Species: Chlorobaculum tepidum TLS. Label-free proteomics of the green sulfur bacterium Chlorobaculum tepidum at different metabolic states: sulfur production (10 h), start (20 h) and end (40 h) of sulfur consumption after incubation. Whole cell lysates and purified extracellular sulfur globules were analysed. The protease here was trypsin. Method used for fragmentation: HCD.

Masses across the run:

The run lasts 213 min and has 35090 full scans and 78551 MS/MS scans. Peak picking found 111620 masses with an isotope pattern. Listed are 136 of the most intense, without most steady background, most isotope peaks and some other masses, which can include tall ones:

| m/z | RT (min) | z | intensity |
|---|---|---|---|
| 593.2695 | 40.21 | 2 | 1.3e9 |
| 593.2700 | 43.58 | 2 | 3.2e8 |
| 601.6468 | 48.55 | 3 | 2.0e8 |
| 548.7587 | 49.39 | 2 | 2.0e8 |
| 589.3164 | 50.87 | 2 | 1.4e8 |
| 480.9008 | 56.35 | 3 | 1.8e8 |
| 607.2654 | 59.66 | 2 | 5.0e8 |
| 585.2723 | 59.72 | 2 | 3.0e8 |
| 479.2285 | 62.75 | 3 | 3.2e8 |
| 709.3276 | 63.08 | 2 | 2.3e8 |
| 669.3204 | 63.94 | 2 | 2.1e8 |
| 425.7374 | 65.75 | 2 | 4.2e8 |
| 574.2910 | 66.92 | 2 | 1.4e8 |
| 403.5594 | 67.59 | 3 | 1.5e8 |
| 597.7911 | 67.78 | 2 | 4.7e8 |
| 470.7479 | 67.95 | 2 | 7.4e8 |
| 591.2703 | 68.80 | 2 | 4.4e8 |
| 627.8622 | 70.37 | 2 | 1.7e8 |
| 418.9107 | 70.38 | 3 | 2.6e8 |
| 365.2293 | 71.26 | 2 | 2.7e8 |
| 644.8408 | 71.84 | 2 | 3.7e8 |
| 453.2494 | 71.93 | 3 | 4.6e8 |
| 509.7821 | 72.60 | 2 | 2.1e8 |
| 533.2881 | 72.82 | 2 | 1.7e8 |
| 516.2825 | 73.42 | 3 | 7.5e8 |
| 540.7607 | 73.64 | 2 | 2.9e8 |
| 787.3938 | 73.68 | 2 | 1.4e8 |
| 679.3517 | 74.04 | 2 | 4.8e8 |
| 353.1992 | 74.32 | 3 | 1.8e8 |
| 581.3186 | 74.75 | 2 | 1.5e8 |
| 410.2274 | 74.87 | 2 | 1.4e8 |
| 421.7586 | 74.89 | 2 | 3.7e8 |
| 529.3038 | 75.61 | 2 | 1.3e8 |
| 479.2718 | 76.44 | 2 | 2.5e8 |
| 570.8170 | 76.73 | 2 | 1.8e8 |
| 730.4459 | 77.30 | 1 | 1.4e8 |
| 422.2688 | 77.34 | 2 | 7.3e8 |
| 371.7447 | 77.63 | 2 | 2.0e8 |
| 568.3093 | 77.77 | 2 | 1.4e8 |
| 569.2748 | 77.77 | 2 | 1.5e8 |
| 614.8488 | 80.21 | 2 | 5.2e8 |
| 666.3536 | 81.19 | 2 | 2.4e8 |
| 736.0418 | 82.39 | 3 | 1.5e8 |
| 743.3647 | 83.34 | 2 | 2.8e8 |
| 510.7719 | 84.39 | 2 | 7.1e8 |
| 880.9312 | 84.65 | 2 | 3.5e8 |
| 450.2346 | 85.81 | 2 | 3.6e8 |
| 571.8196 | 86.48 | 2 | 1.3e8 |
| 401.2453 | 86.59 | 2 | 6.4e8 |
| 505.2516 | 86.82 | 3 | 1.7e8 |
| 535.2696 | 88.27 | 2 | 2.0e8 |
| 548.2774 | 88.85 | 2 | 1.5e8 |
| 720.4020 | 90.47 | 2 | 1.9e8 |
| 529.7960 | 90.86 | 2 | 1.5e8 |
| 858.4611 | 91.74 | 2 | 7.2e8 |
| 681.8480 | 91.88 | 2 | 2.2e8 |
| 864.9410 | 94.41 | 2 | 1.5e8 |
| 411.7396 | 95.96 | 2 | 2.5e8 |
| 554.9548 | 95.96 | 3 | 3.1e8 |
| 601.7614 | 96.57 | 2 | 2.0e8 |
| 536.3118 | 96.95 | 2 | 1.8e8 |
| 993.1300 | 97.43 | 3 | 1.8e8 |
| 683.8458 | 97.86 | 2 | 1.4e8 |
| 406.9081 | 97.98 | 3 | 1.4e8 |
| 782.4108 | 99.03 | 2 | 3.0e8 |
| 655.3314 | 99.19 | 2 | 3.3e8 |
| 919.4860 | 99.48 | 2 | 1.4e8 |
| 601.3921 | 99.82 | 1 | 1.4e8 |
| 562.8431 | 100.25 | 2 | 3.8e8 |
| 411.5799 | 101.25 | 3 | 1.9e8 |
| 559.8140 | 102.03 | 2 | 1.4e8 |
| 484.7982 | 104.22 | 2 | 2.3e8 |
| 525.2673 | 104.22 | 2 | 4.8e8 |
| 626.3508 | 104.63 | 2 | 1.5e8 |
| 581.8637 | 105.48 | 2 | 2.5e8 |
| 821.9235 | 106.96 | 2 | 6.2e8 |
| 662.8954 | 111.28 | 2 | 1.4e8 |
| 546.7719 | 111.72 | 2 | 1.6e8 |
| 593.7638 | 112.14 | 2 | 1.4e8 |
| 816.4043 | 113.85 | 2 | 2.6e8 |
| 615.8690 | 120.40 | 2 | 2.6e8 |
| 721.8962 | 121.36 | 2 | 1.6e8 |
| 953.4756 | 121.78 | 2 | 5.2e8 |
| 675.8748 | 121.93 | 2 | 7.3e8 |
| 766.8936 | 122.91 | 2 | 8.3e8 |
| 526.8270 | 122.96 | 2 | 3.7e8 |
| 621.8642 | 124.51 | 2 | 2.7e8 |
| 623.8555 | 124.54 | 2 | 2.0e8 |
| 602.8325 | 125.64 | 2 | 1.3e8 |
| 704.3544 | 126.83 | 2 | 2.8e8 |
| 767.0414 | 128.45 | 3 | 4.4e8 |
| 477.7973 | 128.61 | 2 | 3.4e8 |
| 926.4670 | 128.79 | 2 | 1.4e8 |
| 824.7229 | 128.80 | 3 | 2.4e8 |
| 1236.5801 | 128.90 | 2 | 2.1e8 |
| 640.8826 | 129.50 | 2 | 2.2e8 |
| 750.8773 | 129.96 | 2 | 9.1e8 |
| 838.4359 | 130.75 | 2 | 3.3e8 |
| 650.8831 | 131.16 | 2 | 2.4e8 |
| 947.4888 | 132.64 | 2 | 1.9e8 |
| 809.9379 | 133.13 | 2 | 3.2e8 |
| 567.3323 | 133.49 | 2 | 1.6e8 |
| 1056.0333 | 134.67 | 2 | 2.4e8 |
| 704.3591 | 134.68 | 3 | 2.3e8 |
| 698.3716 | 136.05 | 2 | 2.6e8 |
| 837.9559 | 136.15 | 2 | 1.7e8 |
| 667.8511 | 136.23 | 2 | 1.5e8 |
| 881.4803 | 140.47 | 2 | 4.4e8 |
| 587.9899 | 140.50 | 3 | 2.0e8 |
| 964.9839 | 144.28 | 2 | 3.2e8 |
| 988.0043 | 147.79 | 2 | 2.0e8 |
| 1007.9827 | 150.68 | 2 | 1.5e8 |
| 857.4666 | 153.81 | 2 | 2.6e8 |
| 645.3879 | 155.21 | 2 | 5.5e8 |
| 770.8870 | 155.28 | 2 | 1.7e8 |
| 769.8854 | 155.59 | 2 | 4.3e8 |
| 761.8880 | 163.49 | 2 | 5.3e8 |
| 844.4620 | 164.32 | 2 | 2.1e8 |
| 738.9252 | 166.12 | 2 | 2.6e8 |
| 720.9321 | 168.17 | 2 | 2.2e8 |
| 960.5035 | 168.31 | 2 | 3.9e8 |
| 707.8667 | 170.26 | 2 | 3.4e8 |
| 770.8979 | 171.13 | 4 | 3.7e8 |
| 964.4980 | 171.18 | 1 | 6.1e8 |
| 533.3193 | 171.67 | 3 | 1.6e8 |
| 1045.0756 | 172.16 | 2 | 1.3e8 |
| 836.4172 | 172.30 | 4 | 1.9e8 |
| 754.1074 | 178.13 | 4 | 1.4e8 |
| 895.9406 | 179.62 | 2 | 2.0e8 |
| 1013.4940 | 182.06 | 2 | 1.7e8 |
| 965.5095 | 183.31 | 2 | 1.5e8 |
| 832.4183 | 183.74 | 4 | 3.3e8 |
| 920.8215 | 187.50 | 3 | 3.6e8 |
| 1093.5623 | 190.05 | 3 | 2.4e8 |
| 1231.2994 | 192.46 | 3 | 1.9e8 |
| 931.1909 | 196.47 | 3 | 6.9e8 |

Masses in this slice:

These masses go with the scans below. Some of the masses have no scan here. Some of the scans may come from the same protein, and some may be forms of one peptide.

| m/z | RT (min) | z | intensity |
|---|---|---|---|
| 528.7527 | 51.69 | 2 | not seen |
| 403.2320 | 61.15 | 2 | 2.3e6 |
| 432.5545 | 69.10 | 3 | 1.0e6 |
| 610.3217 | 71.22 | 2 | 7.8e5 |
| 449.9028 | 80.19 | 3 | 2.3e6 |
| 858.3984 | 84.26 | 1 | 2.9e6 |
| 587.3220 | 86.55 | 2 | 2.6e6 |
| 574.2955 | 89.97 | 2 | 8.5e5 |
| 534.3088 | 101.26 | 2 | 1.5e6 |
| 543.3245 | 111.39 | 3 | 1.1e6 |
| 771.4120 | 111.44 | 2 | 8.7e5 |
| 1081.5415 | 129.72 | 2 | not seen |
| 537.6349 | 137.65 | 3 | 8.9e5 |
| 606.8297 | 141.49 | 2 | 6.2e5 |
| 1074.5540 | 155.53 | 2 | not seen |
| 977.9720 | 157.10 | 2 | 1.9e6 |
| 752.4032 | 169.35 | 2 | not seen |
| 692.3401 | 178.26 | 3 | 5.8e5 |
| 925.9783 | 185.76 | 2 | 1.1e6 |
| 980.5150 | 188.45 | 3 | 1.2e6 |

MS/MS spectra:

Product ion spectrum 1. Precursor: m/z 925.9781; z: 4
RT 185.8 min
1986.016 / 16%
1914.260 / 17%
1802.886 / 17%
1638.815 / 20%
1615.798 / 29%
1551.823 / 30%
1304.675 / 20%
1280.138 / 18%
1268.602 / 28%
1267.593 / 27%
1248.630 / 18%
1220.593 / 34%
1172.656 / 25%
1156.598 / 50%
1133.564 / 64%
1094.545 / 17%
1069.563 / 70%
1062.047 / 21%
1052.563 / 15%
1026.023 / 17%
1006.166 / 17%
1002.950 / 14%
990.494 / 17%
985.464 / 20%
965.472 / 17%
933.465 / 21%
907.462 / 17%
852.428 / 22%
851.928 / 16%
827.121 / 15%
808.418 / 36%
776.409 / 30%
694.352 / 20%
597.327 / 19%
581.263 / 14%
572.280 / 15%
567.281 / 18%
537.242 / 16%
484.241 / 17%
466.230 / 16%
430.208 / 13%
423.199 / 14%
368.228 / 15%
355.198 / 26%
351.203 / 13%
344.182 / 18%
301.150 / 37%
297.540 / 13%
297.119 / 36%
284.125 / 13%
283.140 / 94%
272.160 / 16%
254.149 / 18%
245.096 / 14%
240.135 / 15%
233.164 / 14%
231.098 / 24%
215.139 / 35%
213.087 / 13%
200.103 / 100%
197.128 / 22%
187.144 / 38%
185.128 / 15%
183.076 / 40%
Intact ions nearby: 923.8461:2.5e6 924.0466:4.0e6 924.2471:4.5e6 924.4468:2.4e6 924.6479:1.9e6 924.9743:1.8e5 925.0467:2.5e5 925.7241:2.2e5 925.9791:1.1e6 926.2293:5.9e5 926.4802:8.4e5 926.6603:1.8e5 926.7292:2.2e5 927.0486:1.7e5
Sequence: AQTISALTELLSGIDHALYSPGQISPEKLETM(+15.99)NR picked at isotope +1
Posterior probability: 0.90
Runners-up: none
From: Protein BatD (CT0078, Q8KG90)
Peak identities: b(2)-NH3 (183.076); b(2) (200.103); ISA-H2O internal (254.149); ISA internal (272.160); b(3)-H2O (283.140); b(3)-NH3 (284.125); b(3) (301.150); LTE internal (344.182); PEK internal (355.198); GIDH internal (423.199); b(5)-NH3 (484.241); y(4) (537.242); y(9)(2+) (567.281); PEKLE internal (597.327); y(14)-CH4SO(2+) (776.409); y(14)(2+) (808.418); y(15)(2+) (851.928); y(15)(2+) isotope (852.428); y(7) (907.462); y(16)(2+) (933.465); y(9)-CH4SO (1069.563); y(9) (1133.564); y(10)-CH4SO (1156.598); y(10) (1220.593); y(23)(2+) (1280.138); y(14) (1615.798); y(18)-CH4SO (1986.016)

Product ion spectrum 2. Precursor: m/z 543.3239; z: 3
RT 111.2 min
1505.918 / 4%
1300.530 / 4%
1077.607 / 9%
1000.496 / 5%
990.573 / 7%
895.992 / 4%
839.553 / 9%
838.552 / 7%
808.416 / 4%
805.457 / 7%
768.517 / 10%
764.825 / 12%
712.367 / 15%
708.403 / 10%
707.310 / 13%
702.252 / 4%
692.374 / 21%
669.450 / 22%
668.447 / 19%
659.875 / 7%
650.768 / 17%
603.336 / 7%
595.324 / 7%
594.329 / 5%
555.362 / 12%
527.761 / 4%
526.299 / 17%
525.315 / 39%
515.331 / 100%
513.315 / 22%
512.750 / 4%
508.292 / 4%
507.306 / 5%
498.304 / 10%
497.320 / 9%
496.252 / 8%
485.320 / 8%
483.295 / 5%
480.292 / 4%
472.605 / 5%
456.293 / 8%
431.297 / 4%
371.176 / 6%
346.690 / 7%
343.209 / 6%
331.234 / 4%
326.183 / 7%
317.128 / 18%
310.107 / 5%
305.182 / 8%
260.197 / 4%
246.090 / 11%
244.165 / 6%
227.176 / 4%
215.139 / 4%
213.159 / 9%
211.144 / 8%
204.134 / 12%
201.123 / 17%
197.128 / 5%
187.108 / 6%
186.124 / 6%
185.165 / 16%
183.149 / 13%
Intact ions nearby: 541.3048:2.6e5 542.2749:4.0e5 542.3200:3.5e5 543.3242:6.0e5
Sequence: LVPLQSGKLPVTGYR
Posterior probability: 0.99
Runners-up: none
From: Protein BatD (CT0078, Q8KG90)
Peak identities: a(2) (185.165); b(2) (213.159); y(6)(2+) (346.690); y(13)(3+) (472.605); y(4) (496.252); y(11)-H2O(2+) (594.329); y(5) (595.324); y(11)(2+) (603.336); y(12)(2+) (659.875); y(6) (692.374); y(13)(2+) (708.403); y(7) (805.457); y(9) (990.573); y(10) (1077.607)

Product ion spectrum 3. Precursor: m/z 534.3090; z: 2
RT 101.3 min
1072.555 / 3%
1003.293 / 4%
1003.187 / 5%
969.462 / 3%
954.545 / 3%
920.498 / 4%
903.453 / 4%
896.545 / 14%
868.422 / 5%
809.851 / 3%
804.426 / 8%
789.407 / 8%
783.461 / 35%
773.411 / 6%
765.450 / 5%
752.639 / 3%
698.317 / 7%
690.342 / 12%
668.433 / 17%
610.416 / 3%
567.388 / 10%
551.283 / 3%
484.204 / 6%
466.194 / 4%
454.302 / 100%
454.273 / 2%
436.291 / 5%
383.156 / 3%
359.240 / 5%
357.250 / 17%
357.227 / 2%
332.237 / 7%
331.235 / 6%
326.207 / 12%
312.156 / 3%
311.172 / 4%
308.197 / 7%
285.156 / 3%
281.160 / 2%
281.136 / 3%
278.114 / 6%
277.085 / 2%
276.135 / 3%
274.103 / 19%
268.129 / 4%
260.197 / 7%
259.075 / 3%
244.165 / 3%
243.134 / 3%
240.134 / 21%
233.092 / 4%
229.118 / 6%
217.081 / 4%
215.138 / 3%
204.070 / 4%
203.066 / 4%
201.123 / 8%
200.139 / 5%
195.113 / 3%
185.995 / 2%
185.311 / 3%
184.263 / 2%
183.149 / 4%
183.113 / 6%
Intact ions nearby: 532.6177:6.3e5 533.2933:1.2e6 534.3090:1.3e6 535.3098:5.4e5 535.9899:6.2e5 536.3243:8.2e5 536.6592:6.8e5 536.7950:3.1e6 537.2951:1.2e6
Sequence: GNLDTLPPLK
Posterior probability: 0.99
Runners-up: none
From: Protein BatD (CT0078, Q8KG90)
Peak identities: PP internal (195.113); LD-CO internal (201.123); TL internal (215.138); DT internal (217.081); LD internal (229.118); y(2) (260.197); b(3)-NH3 (268.129); b(3) (285.156); LPP internal (308.197); y(6)-NH3(2+) (326.207); y(3) (357.250); b(4)-NH3 (383.156); y(4)-H2O (436.291); y(4) (454.302); b(5)-NH3 (484.204); y(5) (567.388); y(6) (668.433); y(7)-H2O (765.450); y(7) (783.461); y(8) (896.545)

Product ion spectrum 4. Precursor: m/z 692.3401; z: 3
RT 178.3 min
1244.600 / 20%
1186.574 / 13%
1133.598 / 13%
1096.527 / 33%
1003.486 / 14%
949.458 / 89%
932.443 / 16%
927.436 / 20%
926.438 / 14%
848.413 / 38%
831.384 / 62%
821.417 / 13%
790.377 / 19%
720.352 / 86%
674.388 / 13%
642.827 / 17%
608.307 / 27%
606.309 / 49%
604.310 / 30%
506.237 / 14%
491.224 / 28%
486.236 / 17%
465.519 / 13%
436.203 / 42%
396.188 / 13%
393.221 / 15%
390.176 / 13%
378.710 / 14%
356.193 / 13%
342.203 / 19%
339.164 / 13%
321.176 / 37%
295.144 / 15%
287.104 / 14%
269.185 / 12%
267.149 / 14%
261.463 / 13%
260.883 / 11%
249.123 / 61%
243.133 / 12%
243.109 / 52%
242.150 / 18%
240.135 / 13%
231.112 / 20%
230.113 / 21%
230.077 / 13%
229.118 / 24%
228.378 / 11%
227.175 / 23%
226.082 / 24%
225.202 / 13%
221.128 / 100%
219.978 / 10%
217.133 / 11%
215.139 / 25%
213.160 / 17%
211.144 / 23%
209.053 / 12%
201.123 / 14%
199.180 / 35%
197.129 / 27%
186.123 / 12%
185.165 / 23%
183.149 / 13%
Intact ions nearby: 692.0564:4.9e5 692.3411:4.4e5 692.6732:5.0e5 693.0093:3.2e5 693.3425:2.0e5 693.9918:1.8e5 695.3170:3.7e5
Sequence: TFNQLVEFFTQNGLDSSK
Posterior probability: 0.99
Runners-up: none
From: ATPase, ParA family (CT0883, Q8KE10)
Peak identities: LV-CO internal (185.165); VE-CO internal (201.123); LV internal (213.160); a(2) (221.128); VE internal (229.118); TQ internal (230.113); b(2)-H2O (231.112); QL internal (242.150); NQ internal (243.109); b(2) (249.123); y(6)-NH3(2+) (295.144); y(3) (321.176); LVE internal (342.203); NQL internal (356.193); FNQ internal (390.176); FFT internal (396.188); y(4) (436.203); b(4) (491.224); b(5) (604.310); y(6) (606.309); y(7) (720.352); y(8)-NH3 (831.384); y(8) (848.413); y(9) (949.458); y(10) (1096.527)

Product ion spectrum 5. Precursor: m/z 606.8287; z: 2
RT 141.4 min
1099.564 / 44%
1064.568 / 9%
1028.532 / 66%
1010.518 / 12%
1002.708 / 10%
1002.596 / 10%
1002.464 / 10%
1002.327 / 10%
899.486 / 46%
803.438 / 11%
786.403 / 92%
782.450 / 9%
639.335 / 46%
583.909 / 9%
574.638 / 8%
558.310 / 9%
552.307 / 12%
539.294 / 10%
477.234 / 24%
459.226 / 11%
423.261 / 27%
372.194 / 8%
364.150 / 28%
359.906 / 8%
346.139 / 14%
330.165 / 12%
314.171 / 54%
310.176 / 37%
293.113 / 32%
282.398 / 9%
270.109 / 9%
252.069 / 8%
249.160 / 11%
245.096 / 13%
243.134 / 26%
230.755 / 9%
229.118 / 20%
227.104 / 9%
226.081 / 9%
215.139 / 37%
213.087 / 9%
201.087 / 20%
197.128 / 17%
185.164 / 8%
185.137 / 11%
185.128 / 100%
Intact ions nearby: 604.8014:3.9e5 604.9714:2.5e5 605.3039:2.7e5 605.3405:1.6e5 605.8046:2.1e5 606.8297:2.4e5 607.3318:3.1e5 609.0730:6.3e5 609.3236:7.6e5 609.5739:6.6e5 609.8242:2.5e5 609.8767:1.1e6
Sequence: LAEIFSELYK
Posterior probability: 0.99
Runners-up: none
From: Glycosyl transferase (CT0225, Q8KFU6)
Peak identities: b(2) (185.128); AE internal (201.087); EI-CO internal (215.139); EI internal (243.134); y(2) (310.176); b(3) (314.171); SEL internal (330.165); FSE-H2O internal (346.139); FSE internal (364.150); y(3) (423.261); EIFS internal (477.234); y(4) (552.307); y(5) (639.335); y(6) (786.403); y(7) (899.486); y(8)-H2O (1010.518); y(8) (1028.532); y(9) (1099.564)

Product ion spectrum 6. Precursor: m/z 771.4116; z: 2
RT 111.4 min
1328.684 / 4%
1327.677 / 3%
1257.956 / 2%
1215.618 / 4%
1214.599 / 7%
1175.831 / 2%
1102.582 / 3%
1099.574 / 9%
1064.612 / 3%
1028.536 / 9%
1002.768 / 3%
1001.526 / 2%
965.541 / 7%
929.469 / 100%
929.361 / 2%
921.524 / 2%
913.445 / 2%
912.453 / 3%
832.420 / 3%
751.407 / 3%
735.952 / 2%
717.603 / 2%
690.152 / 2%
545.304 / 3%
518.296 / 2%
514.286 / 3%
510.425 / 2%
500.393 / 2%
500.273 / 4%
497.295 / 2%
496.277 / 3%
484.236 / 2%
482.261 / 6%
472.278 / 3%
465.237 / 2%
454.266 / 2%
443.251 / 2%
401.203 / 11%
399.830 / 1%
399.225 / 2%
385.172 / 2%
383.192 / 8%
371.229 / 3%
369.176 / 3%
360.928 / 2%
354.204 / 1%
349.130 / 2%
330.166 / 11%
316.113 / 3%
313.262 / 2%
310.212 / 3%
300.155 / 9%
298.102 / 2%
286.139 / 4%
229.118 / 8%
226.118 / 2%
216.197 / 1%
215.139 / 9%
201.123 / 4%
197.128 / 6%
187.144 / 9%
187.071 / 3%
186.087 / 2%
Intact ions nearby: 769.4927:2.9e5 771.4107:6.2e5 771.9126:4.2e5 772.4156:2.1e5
Sequence: ITLDAVPSAELQER
Posterior probability: 0.99
Runners-up: none
From: Uncharacterized protein (CT1866, Q8KBC3)
Peak identities: DA internal (187.071); a(2) (187.144); b(2)-H2O (197.128); LD-CO internal (201.123); b(2) (215.139); LD internal (229.118); DAV internal (286.139); LDA internal (300.155); b(3)-H2O (310.212); TLD internal (330.166); DAVP internal (383.192); PSAE internal (385.172); LDAV internal (399.225); TLDA internal (401.203); b(4) (443.251); y(8)(2+) (465.237); b(5)-H2O (496.277); b(5) (514.286); y(4) (545.304); y(7) (832.420); y(8) (929.469); y(9) (1028.536); y(10) (1099.574); y(11) (1214.599); y(12) (1327.677); y(12) isotope (1328.684)

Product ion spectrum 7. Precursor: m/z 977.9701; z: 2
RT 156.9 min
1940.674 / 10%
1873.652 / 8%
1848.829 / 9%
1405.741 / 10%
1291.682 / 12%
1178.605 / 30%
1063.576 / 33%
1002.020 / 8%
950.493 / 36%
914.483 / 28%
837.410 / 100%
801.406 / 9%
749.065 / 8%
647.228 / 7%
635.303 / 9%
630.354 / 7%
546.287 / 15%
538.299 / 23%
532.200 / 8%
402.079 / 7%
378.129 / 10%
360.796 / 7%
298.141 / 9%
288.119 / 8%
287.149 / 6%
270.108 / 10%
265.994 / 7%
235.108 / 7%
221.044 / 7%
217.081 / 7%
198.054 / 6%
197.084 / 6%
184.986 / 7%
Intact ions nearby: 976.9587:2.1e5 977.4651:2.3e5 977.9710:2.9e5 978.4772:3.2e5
Sequence: ATDFDNLDLLPSDLSYR
Posterior probability: 0.99
Runners-up: none
From: ATPase, ParA family (CT0883, Q8KE10)
Peak identities: TD internal (217.081); b(3)-H2O (270.108); b(3) (288.119); DFD internal (378.129); b(5)-H2O (532.200); y(4) (538.299); b(6)-NH3 (647.228); y(7) (837.410); y(8) (950.493); y(9) (1063.576); y(10) (1178.605); y(11) (1291.682); y(12) (1405.741)

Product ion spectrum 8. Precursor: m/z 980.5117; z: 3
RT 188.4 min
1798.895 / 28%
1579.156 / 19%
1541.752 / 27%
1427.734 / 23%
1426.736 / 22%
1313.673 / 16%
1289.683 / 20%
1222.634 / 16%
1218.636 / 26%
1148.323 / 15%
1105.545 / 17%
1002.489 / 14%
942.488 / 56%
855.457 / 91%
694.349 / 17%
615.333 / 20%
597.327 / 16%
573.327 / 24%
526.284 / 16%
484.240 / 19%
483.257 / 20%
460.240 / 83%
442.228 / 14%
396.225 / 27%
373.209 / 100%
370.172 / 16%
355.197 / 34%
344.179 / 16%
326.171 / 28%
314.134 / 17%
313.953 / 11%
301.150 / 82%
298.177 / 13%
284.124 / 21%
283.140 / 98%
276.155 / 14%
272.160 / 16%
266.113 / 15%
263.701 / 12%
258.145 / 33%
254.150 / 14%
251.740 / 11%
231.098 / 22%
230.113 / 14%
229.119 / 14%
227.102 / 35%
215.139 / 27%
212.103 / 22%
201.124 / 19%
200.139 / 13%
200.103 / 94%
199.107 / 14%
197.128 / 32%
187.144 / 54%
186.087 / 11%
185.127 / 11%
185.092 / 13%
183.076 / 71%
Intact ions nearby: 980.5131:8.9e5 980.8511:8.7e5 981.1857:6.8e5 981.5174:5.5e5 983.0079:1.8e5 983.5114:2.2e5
Sequence: AQTISALTELLSGIDHALYSPGQISPEK
Posterior probability: 0.90
Runners-up: none
From: Protein BatD (CT0078, Q8KG90)
Peak identities: b(2)-NH3 (183.076); SP internal (185.092); AL internal (185.127); GQ internal (186.087); TI-CO internal (187.144); TI-H2O internal (197.128); PE-CO internal (199.107); b(2) (200.103); IS internal (201.124); QT-H2O internal (212.103); TI internal (215.139); PE internal (227.102); ID internal (229.119); QT internal (230.113); TE internal (231.098); ISA-H2O internal (254.150); y(2)-H2O (258.145); ISA internal (272.160); y(2) (276.155); b(3)-H2O (283.140); b(3)-NH3 (284.124); ISP internal (298.177); b(3) (301.150); SPE internal (314.134); LTE-H2O internal (326.171); LTE internal (344.179); y(3)-H2O (355.197); SPGQ internal (370.172); y(3) (373.209); b(4)-H2O (396.225); y(4)-H2O (442.228); y(4) (460.240); b(5)-H2O (483.257); b(5)-NH3 (484.240); y(5) (573.327); y(8) (855.457); y(9) (942.488); y(10) (1105.545); y(11) (1218.636); y(12) (1289.683); y(13) (1426.736); y(13) isotope (1427.734); y(14) (1541.752); y(17) (1798.895)

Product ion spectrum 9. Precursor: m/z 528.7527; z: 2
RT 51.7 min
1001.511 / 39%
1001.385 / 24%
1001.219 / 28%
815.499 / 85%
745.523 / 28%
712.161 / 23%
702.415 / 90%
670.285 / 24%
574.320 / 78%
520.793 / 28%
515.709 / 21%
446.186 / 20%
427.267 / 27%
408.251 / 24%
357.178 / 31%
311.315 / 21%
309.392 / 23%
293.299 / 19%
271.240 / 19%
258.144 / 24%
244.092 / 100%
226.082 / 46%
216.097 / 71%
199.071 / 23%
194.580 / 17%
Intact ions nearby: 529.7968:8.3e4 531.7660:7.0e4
Sequence: no reliable match

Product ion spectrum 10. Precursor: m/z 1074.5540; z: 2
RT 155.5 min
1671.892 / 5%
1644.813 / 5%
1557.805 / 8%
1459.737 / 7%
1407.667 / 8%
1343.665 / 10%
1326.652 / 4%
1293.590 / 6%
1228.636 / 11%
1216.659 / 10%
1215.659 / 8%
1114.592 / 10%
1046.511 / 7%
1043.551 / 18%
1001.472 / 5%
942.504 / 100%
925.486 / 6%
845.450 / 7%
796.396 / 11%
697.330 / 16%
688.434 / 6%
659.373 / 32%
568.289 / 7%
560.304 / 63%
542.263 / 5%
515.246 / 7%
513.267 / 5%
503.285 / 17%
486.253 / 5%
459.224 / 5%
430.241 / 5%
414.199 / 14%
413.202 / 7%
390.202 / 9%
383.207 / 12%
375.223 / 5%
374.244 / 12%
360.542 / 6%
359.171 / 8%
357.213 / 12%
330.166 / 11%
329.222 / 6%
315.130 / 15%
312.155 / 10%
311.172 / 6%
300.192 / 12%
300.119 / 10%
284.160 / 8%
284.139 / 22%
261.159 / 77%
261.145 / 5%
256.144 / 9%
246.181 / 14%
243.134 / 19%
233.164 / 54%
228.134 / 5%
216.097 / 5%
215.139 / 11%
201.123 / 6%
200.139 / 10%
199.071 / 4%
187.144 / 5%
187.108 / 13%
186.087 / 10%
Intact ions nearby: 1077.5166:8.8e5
Sequence: LFIESTLDNATPWVGQEVK picked at isotope +1
Posterior probability: 0.99
Runners-up: none
From: Protein BatD (CT0078, Q8KG90)
Peak identities: NA internal (186.087); TL-CO internal (187.144); TL internal (215.139); a(2) (233.164); IE internal (243.134); y(2) (246.181); PW-CO internal (256.144); b(2) (261.159); PW internal (284.139); IES-H2O internal (312.155); GQE internal (315.130); IES internal (330.166); y(3)-H2O (357.213); b(3) (374.244); y(3) (375.223); PWV internal (383.207); FIE internal (390.202); LDNA internal (414.199); y(4)-NH3 (486.253); b(4) (503.285); y(5) (560.304); PWVGQ internal (568.289); y(6) (659.373); PWVGQE internal (697.330); y(7) (845.450); y(8)-NH3 (925.486); y(8) (942.504); y(9) (1043.551); y(10) (1114.592); y(11) (1228.636); y(12) (1343.665); y(14) (1557.805); b(15) (1644.813)

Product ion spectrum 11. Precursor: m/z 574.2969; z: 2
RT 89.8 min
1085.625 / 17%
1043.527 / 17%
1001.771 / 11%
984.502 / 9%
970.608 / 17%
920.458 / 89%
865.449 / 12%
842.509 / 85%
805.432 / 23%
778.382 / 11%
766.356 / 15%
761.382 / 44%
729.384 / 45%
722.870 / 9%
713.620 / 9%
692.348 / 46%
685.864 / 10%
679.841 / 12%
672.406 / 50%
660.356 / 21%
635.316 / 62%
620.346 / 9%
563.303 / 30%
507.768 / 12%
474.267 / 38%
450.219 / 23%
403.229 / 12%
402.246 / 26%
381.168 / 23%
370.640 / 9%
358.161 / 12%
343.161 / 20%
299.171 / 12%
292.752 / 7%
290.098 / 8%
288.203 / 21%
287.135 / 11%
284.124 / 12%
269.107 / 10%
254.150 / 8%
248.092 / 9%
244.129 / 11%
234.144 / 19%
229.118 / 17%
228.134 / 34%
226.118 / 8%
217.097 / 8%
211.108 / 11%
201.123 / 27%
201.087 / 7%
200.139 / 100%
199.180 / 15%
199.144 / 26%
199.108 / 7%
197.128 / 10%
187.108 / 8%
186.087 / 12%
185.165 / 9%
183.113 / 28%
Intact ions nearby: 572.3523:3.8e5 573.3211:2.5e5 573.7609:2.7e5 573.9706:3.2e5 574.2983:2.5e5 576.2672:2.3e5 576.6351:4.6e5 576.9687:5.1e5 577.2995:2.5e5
Sequence: NLDIELSESK
Posterior probability: 0.99
Runners-up: none
From: ATPase, ParA family (CT0883, Q8KE10)
Peak identities: a(2) (200.139); b(2)-NH3 (211.108); b(2) (228.134); y(2) (234.144); b(3) (343.161); DIE internal (358.161); y(4) (450.219); y(5) (563.303); y(6) (692.348); y(7) (805.432); y(8) (920.458)

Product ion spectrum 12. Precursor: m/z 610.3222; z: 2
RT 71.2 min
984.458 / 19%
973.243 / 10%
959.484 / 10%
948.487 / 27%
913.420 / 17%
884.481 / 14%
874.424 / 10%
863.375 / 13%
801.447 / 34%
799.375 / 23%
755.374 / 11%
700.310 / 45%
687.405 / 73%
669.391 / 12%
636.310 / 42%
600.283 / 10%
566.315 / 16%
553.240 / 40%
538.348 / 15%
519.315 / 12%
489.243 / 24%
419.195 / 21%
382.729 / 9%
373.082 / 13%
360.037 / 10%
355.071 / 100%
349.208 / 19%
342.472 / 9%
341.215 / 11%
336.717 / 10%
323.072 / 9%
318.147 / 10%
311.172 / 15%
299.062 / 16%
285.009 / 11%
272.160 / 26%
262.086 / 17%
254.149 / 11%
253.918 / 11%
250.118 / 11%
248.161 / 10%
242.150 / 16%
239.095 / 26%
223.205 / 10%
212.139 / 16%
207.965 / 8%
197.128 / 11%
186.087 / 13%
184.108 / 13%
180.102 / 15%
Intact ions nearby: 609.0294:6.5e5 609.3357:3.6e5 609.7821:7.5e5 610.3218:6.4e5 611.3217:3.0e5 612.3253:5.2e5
Sequence: TGIM(+15.99)NPAGLTTK
Posterior probability: 0.99
Runners-up: none
From: Protein BatD (CT0078, Q8KG90)
Peak identities: y(2) (248.161); b(3)-H2O (254.149); b(3) (272.160); GIM(+15.99) internal (318.147); y(3) (349.208); b(4) (419.195); y(5) (519.315); y(7)-H2O (669.391); y(7) (687.405); y(8) (801.447); y(9)-CH4SO (884.481); y(9) (948.487)
Probably co-isolated: VAANYFSGM(+15.99)SR (2+, m/z 609.78): b(3) (242.150); y(5) (553.240); y(6) (700.310); y(7) (863.375)

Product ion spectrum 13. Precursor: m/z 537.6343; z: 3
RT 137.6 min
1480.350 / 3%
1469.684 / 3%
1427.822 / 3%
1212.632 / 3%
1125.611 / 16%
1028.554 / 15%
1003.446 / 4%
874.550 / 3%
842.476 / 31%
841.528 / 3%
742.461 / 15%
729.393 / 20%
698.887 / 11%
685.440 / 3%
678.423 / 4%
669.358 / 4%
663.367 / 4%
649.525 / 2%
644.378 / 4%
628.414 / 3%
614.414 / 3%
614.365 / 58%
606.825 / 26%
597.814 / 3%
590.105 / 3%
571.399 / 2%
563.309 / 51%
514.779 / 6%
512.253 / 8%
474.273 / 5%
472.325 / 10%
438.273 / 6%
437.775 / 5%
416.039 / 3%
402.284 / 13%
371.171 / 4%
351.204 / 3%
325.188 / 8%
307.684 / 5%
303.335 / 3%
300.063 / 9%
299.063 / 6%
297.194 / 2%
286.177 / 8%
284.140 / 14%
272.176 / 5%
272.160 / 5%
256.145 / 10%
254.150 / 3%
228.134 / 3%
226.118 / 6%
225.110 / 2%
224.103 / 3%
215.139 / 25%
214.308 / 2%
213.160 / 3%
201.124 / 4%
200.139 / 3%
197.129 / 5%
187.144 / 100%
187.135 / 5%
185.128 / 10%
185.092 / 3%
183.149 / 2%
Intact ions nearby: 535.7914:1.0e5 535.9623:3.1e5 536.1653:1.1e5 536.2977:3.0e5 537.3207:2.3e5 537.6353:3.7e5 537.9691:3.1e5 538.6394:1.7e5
Sequence: TLALSPWIDPDKVR
Posterior probability: 0.99
Runners-up: none
From: Glycosyl transferase (CT0225, Q8KFU6)
Peak identities: SP internal (185.092); LA internal (185.128); a(2) (187.144); b(2)-H2O (197.129); LS internal (201.124); b(2) (215.139); ALS-H2O internal (254.150); PW-CO internal (256.145); ALS internal (272.160); PW internal (284.140); b(3) (286.177); y(5)(2+) (307.684); SPW internal (371.171); y(3) (402.284); PWID internal (512.253); y(8)(2+) (514.779); y(9)(2+) (563.309); y(10)-H2O(2+) (597.814); y(10)(2+) (606.825); y(5) (614.365); y(11)(2+) (663.367); b(12)(2+) (669.358); y(12)(2+) (698.887); y(6) (729.393); y(7) (842.476); y(8) (1028.554); y(9) (1125.611); y(10) (1212.632)

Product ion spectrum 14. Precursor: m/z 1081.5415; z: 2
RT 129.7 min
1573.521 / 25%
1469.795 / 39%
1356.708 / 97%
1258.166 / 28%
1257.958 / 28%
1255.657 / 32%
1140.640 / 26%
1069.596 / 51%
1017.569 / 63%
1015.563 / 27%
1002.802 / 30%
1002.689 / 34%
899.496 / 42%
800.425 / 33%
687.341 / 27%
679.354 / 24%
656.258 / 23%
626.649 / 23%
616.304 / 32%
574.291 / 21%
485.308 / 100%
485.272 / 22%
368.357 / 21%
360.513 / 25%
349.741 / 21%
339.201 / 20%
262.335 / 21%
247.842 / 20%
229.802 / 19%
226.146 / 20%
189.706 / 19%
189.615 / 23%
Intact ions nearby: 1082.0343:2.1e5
Sequence: FSAGSNEITDAGLVIAGTGPER
Posterior probability: 0.90
Runners-up: none
From: Glycosyl transferase (CT0225, Q8KFU6)
Peak identities: y(6) (616.304); y(7) (687.341); y(8) (800.425); y(9) (899.496); y(11) (1069.596); y(12) (1140.640); y(13) (1255.657); y(14) (1356.708); y(15) (1469.795)

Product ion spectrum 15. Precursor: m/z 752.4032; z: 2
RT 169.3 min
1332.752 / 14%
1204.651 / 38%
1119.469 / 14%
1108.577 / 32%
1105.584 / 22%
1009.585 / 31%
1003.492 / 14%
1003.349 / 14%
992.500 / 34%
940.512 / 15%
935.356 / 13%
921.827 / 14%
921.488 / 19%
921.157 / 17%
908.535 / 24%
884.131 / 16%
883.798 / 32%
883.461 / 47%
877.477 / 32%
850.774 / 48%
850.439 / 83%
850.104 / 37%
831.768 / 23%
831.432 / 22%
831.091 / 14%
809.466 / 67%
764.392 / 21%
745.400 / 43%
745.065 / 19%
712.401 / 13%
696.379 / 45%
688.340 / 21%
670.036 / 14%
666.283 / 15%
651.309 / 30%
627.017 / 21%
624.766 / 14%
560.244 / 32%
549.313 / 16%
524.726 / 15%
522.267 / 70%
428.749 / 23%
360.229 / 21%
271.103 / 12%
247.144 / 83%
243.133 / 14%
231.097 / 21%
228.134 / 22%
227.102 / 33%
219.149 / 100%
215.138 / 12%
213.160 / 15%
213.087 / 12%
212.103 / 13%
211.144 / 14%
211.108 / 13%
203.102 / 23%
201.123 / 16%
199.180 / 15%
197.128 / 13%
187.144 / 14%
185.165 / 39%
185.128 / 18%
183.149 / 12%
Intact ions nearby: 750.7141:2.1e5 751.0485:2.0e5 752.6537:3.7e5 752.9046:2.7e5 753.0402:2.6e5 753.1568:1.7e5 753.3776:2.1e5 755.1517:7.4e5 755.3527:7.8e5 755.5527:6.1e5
Sequence: not identified

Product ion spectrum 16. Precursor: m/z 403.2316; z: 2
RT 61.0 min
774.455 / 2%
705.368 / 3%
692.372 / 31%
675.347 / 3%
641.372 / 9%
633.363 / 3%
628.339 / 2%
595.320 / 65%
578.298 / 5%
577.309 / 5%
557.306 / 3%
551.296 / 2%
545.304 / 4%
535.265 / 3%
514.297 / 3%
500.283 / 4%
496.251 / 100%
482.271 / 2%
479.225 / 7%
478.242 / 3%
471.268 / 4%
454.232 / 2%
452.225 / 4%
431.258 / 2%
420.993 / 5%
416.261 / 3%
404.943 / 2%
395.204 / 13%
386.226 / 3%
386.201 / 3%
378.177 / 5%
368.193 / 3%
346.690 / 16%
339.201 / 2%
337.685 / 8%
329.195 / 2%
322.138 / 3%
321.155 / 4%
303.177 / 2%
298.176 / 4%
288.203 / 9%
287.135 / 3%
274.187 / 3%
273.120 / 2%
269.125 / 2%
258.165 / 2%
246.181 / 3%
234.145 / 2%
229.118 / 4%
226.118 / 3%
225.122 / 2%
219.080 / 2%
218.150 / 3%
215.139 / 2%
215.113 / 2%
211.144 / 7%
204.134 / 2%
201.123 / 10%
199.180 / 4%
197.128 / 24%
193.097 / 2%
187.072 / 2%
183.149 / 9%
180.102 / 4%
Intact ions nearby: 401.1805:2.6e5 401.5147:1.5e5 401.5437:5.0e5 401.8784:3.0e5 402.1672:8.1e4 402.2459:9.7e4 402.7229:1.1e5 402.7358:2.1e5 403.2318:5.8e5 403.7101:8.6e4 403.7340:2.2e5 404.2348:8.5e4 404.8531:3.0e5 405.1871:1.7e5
Against scan 2, this peptide measures about 822.50 Da lighter. Recurring here: scan 2's y(4), y(5), y(6) and y(6)(2+).
Sequence: LPVTGYR
Posterior probability: 0.99
Runners-up: none
From: Protein BatD (CT0078, Q8KG90)
Peak identities: a(2) (183.149); PV internal (197.128); VT internal (201.123); b(2) (211.144); PVT internal (298.176); y(2)-NH3 (321.155); TGY internal (322.138); y(6)-H2O(2+) (337.685); y(6)(2+) (346.690); y(3)-NH3 (378.177); y(3) (395.204); y(4)-H2O (478.242); y(4)-NH3 (479.225); y(4) (496.251); y(5)-H2O (577.309); y(5)-NH3 (578.298); y(5) (595.320); y(6)-NH3 (675.347); y(6) (692.372)

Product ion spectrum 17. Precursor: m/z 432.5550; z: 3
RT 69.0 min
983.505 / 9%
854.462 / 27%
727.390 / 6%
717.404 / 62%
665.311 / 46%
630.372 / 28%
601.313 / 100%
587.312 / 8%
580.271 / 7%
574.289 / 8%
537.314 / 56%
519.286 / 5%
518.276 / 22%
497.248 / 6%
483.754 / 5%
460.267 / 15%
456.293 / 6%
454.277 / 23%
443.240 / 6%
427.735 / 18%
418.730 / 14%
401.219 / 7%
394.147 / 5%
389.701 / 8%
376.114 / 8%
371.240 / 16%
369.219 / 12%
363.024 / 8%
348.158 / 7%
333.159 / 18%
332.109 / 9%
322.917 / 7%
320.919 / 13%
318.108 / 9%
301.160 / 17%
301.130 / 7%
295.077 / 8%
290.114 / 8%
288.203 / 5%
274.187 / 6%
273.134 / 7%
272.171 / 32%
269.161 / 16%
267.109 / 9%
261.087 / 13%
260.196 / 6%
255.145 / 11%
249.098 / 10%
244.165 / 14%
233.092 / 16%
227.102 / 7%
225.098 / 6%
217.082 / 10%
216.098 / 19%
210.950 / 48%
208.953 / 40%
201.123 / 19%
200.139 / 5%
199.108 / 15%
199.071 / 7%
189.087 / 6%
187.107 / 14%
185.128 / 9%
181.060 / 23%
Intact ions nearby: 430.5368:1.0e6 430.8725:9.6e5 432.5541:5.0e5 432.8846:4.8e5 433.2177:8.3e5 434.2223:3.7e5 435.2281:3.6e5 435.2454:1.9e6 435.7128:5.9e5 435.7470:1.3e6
Sequence: SQPEHSGIWVR
Posterior probability: 0.99
Runners-up: none
From: Protein BatD (CT0078, Q8KG90)
Peak identities: b(2)-NH3 (199.071); b(2) (216.098); y(2) (274.187); y(7)-H2O(2+) (418.730); y(7)(2+) (427.735); y(3)-NH3 (443.240); y(3) (460.267); y(5) (630.372); y(6) (717.404); y(7) (854.462); y(8) (983.505)
Probably co-isolated: SIM(+15.99)M(+15.99)VPR (2+, m/z 433.22): b(2) (201.123); y(2) (272.171); b(3) (348.158); y(3) (371.240); y(4) (518.276); y(5) (665.311)

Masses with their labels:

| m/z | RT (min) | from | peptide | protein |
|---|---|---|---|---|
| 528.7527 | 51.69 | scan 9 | unknown | - |
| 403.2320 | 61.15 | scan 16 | LPVTGYR | Protein BatD (Q8KG90) |
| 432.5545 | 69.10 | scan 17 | SQPEHSGIWVR | Protein BatD (Q8KG90) |
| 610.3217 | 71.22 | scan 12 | TGIM(+15.99)NPAGLTTK | Protein BatD (Q8KG90) |
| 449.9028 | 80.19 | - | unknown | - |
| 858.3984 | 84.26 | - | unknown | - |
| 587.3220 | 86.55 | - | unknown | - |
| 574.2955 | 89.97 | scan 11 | NLDIELSESK | ATPase, ParA family (Q8KE10) |
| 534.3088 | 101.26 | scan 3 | GNLDTLPPLK | Protein BatD (Q8KG90) |
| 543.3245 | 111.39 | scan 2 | LVPLQSGKLPVTGYR | Protein BatD (Q8KG90) |
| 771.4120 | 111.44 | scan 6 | ITLDAVPSAELQER | Uncharacterized protein (Q8KBC3) |
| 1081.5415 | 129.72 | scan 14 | FSAGSNEITDAGLVIAGTGPER | Glycosyl transferase (Q8KFU6) |
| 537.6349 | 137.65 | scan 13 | TLALSPWIDPDKVR | Glycosyl transferase (Q8KFU6) |
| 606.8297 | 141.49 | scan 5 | LAEIFSELYK | Glycosyl transferase (Q8KFU6) |
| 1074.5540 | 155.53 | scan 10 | LFIESTLDNATPWVGQEVK picked at isotope +1 | Protein BatD (Q8KG90) |
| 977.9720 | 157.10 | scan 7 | ATDFDNLDLLPSDLSYR | ATPase, ParA family (Q8KE10) |
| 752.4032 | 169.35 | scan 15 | unknown | - |
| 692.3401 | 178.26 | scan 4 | TFNQLVEFFTQNGLDSSK | ATPase, ParA family (Q8KE10) |
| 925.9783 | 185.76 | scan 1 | AQTISALTELLSGIDHALYSPGQISPEKLETM(+15.99)NR picked at isotope +1 | Protein BatD (Q8KG90) |
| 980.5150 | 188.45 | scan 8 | AQTISALTELLSGIDHALYSPGQISPEK | Protein BatD (Q8KG90) |

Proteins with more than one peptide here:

- Scans 1, 2, 3, 8, 10, 12, 16 and 17: 8 peptides of Protein BatD (CT0078, Q8KG90). These scans cover residues 31-49, 67-77, 107-121, 198-207, 384-395 and 408-441 of its 453 residues.
- Scans 4, 7 and 11: 3 peptides of ATPase, ParA family (CT0883, Q8KE10). These scans cover residues 74-100 and 155-172 of its 247 residues.
- Scans 5, 13 and 14: 3 peptides of Glycosyl transferase (CT0225, Q8KFU6). These scans cover residues 117-130, 179-200 and 287-296 of its 339 residues.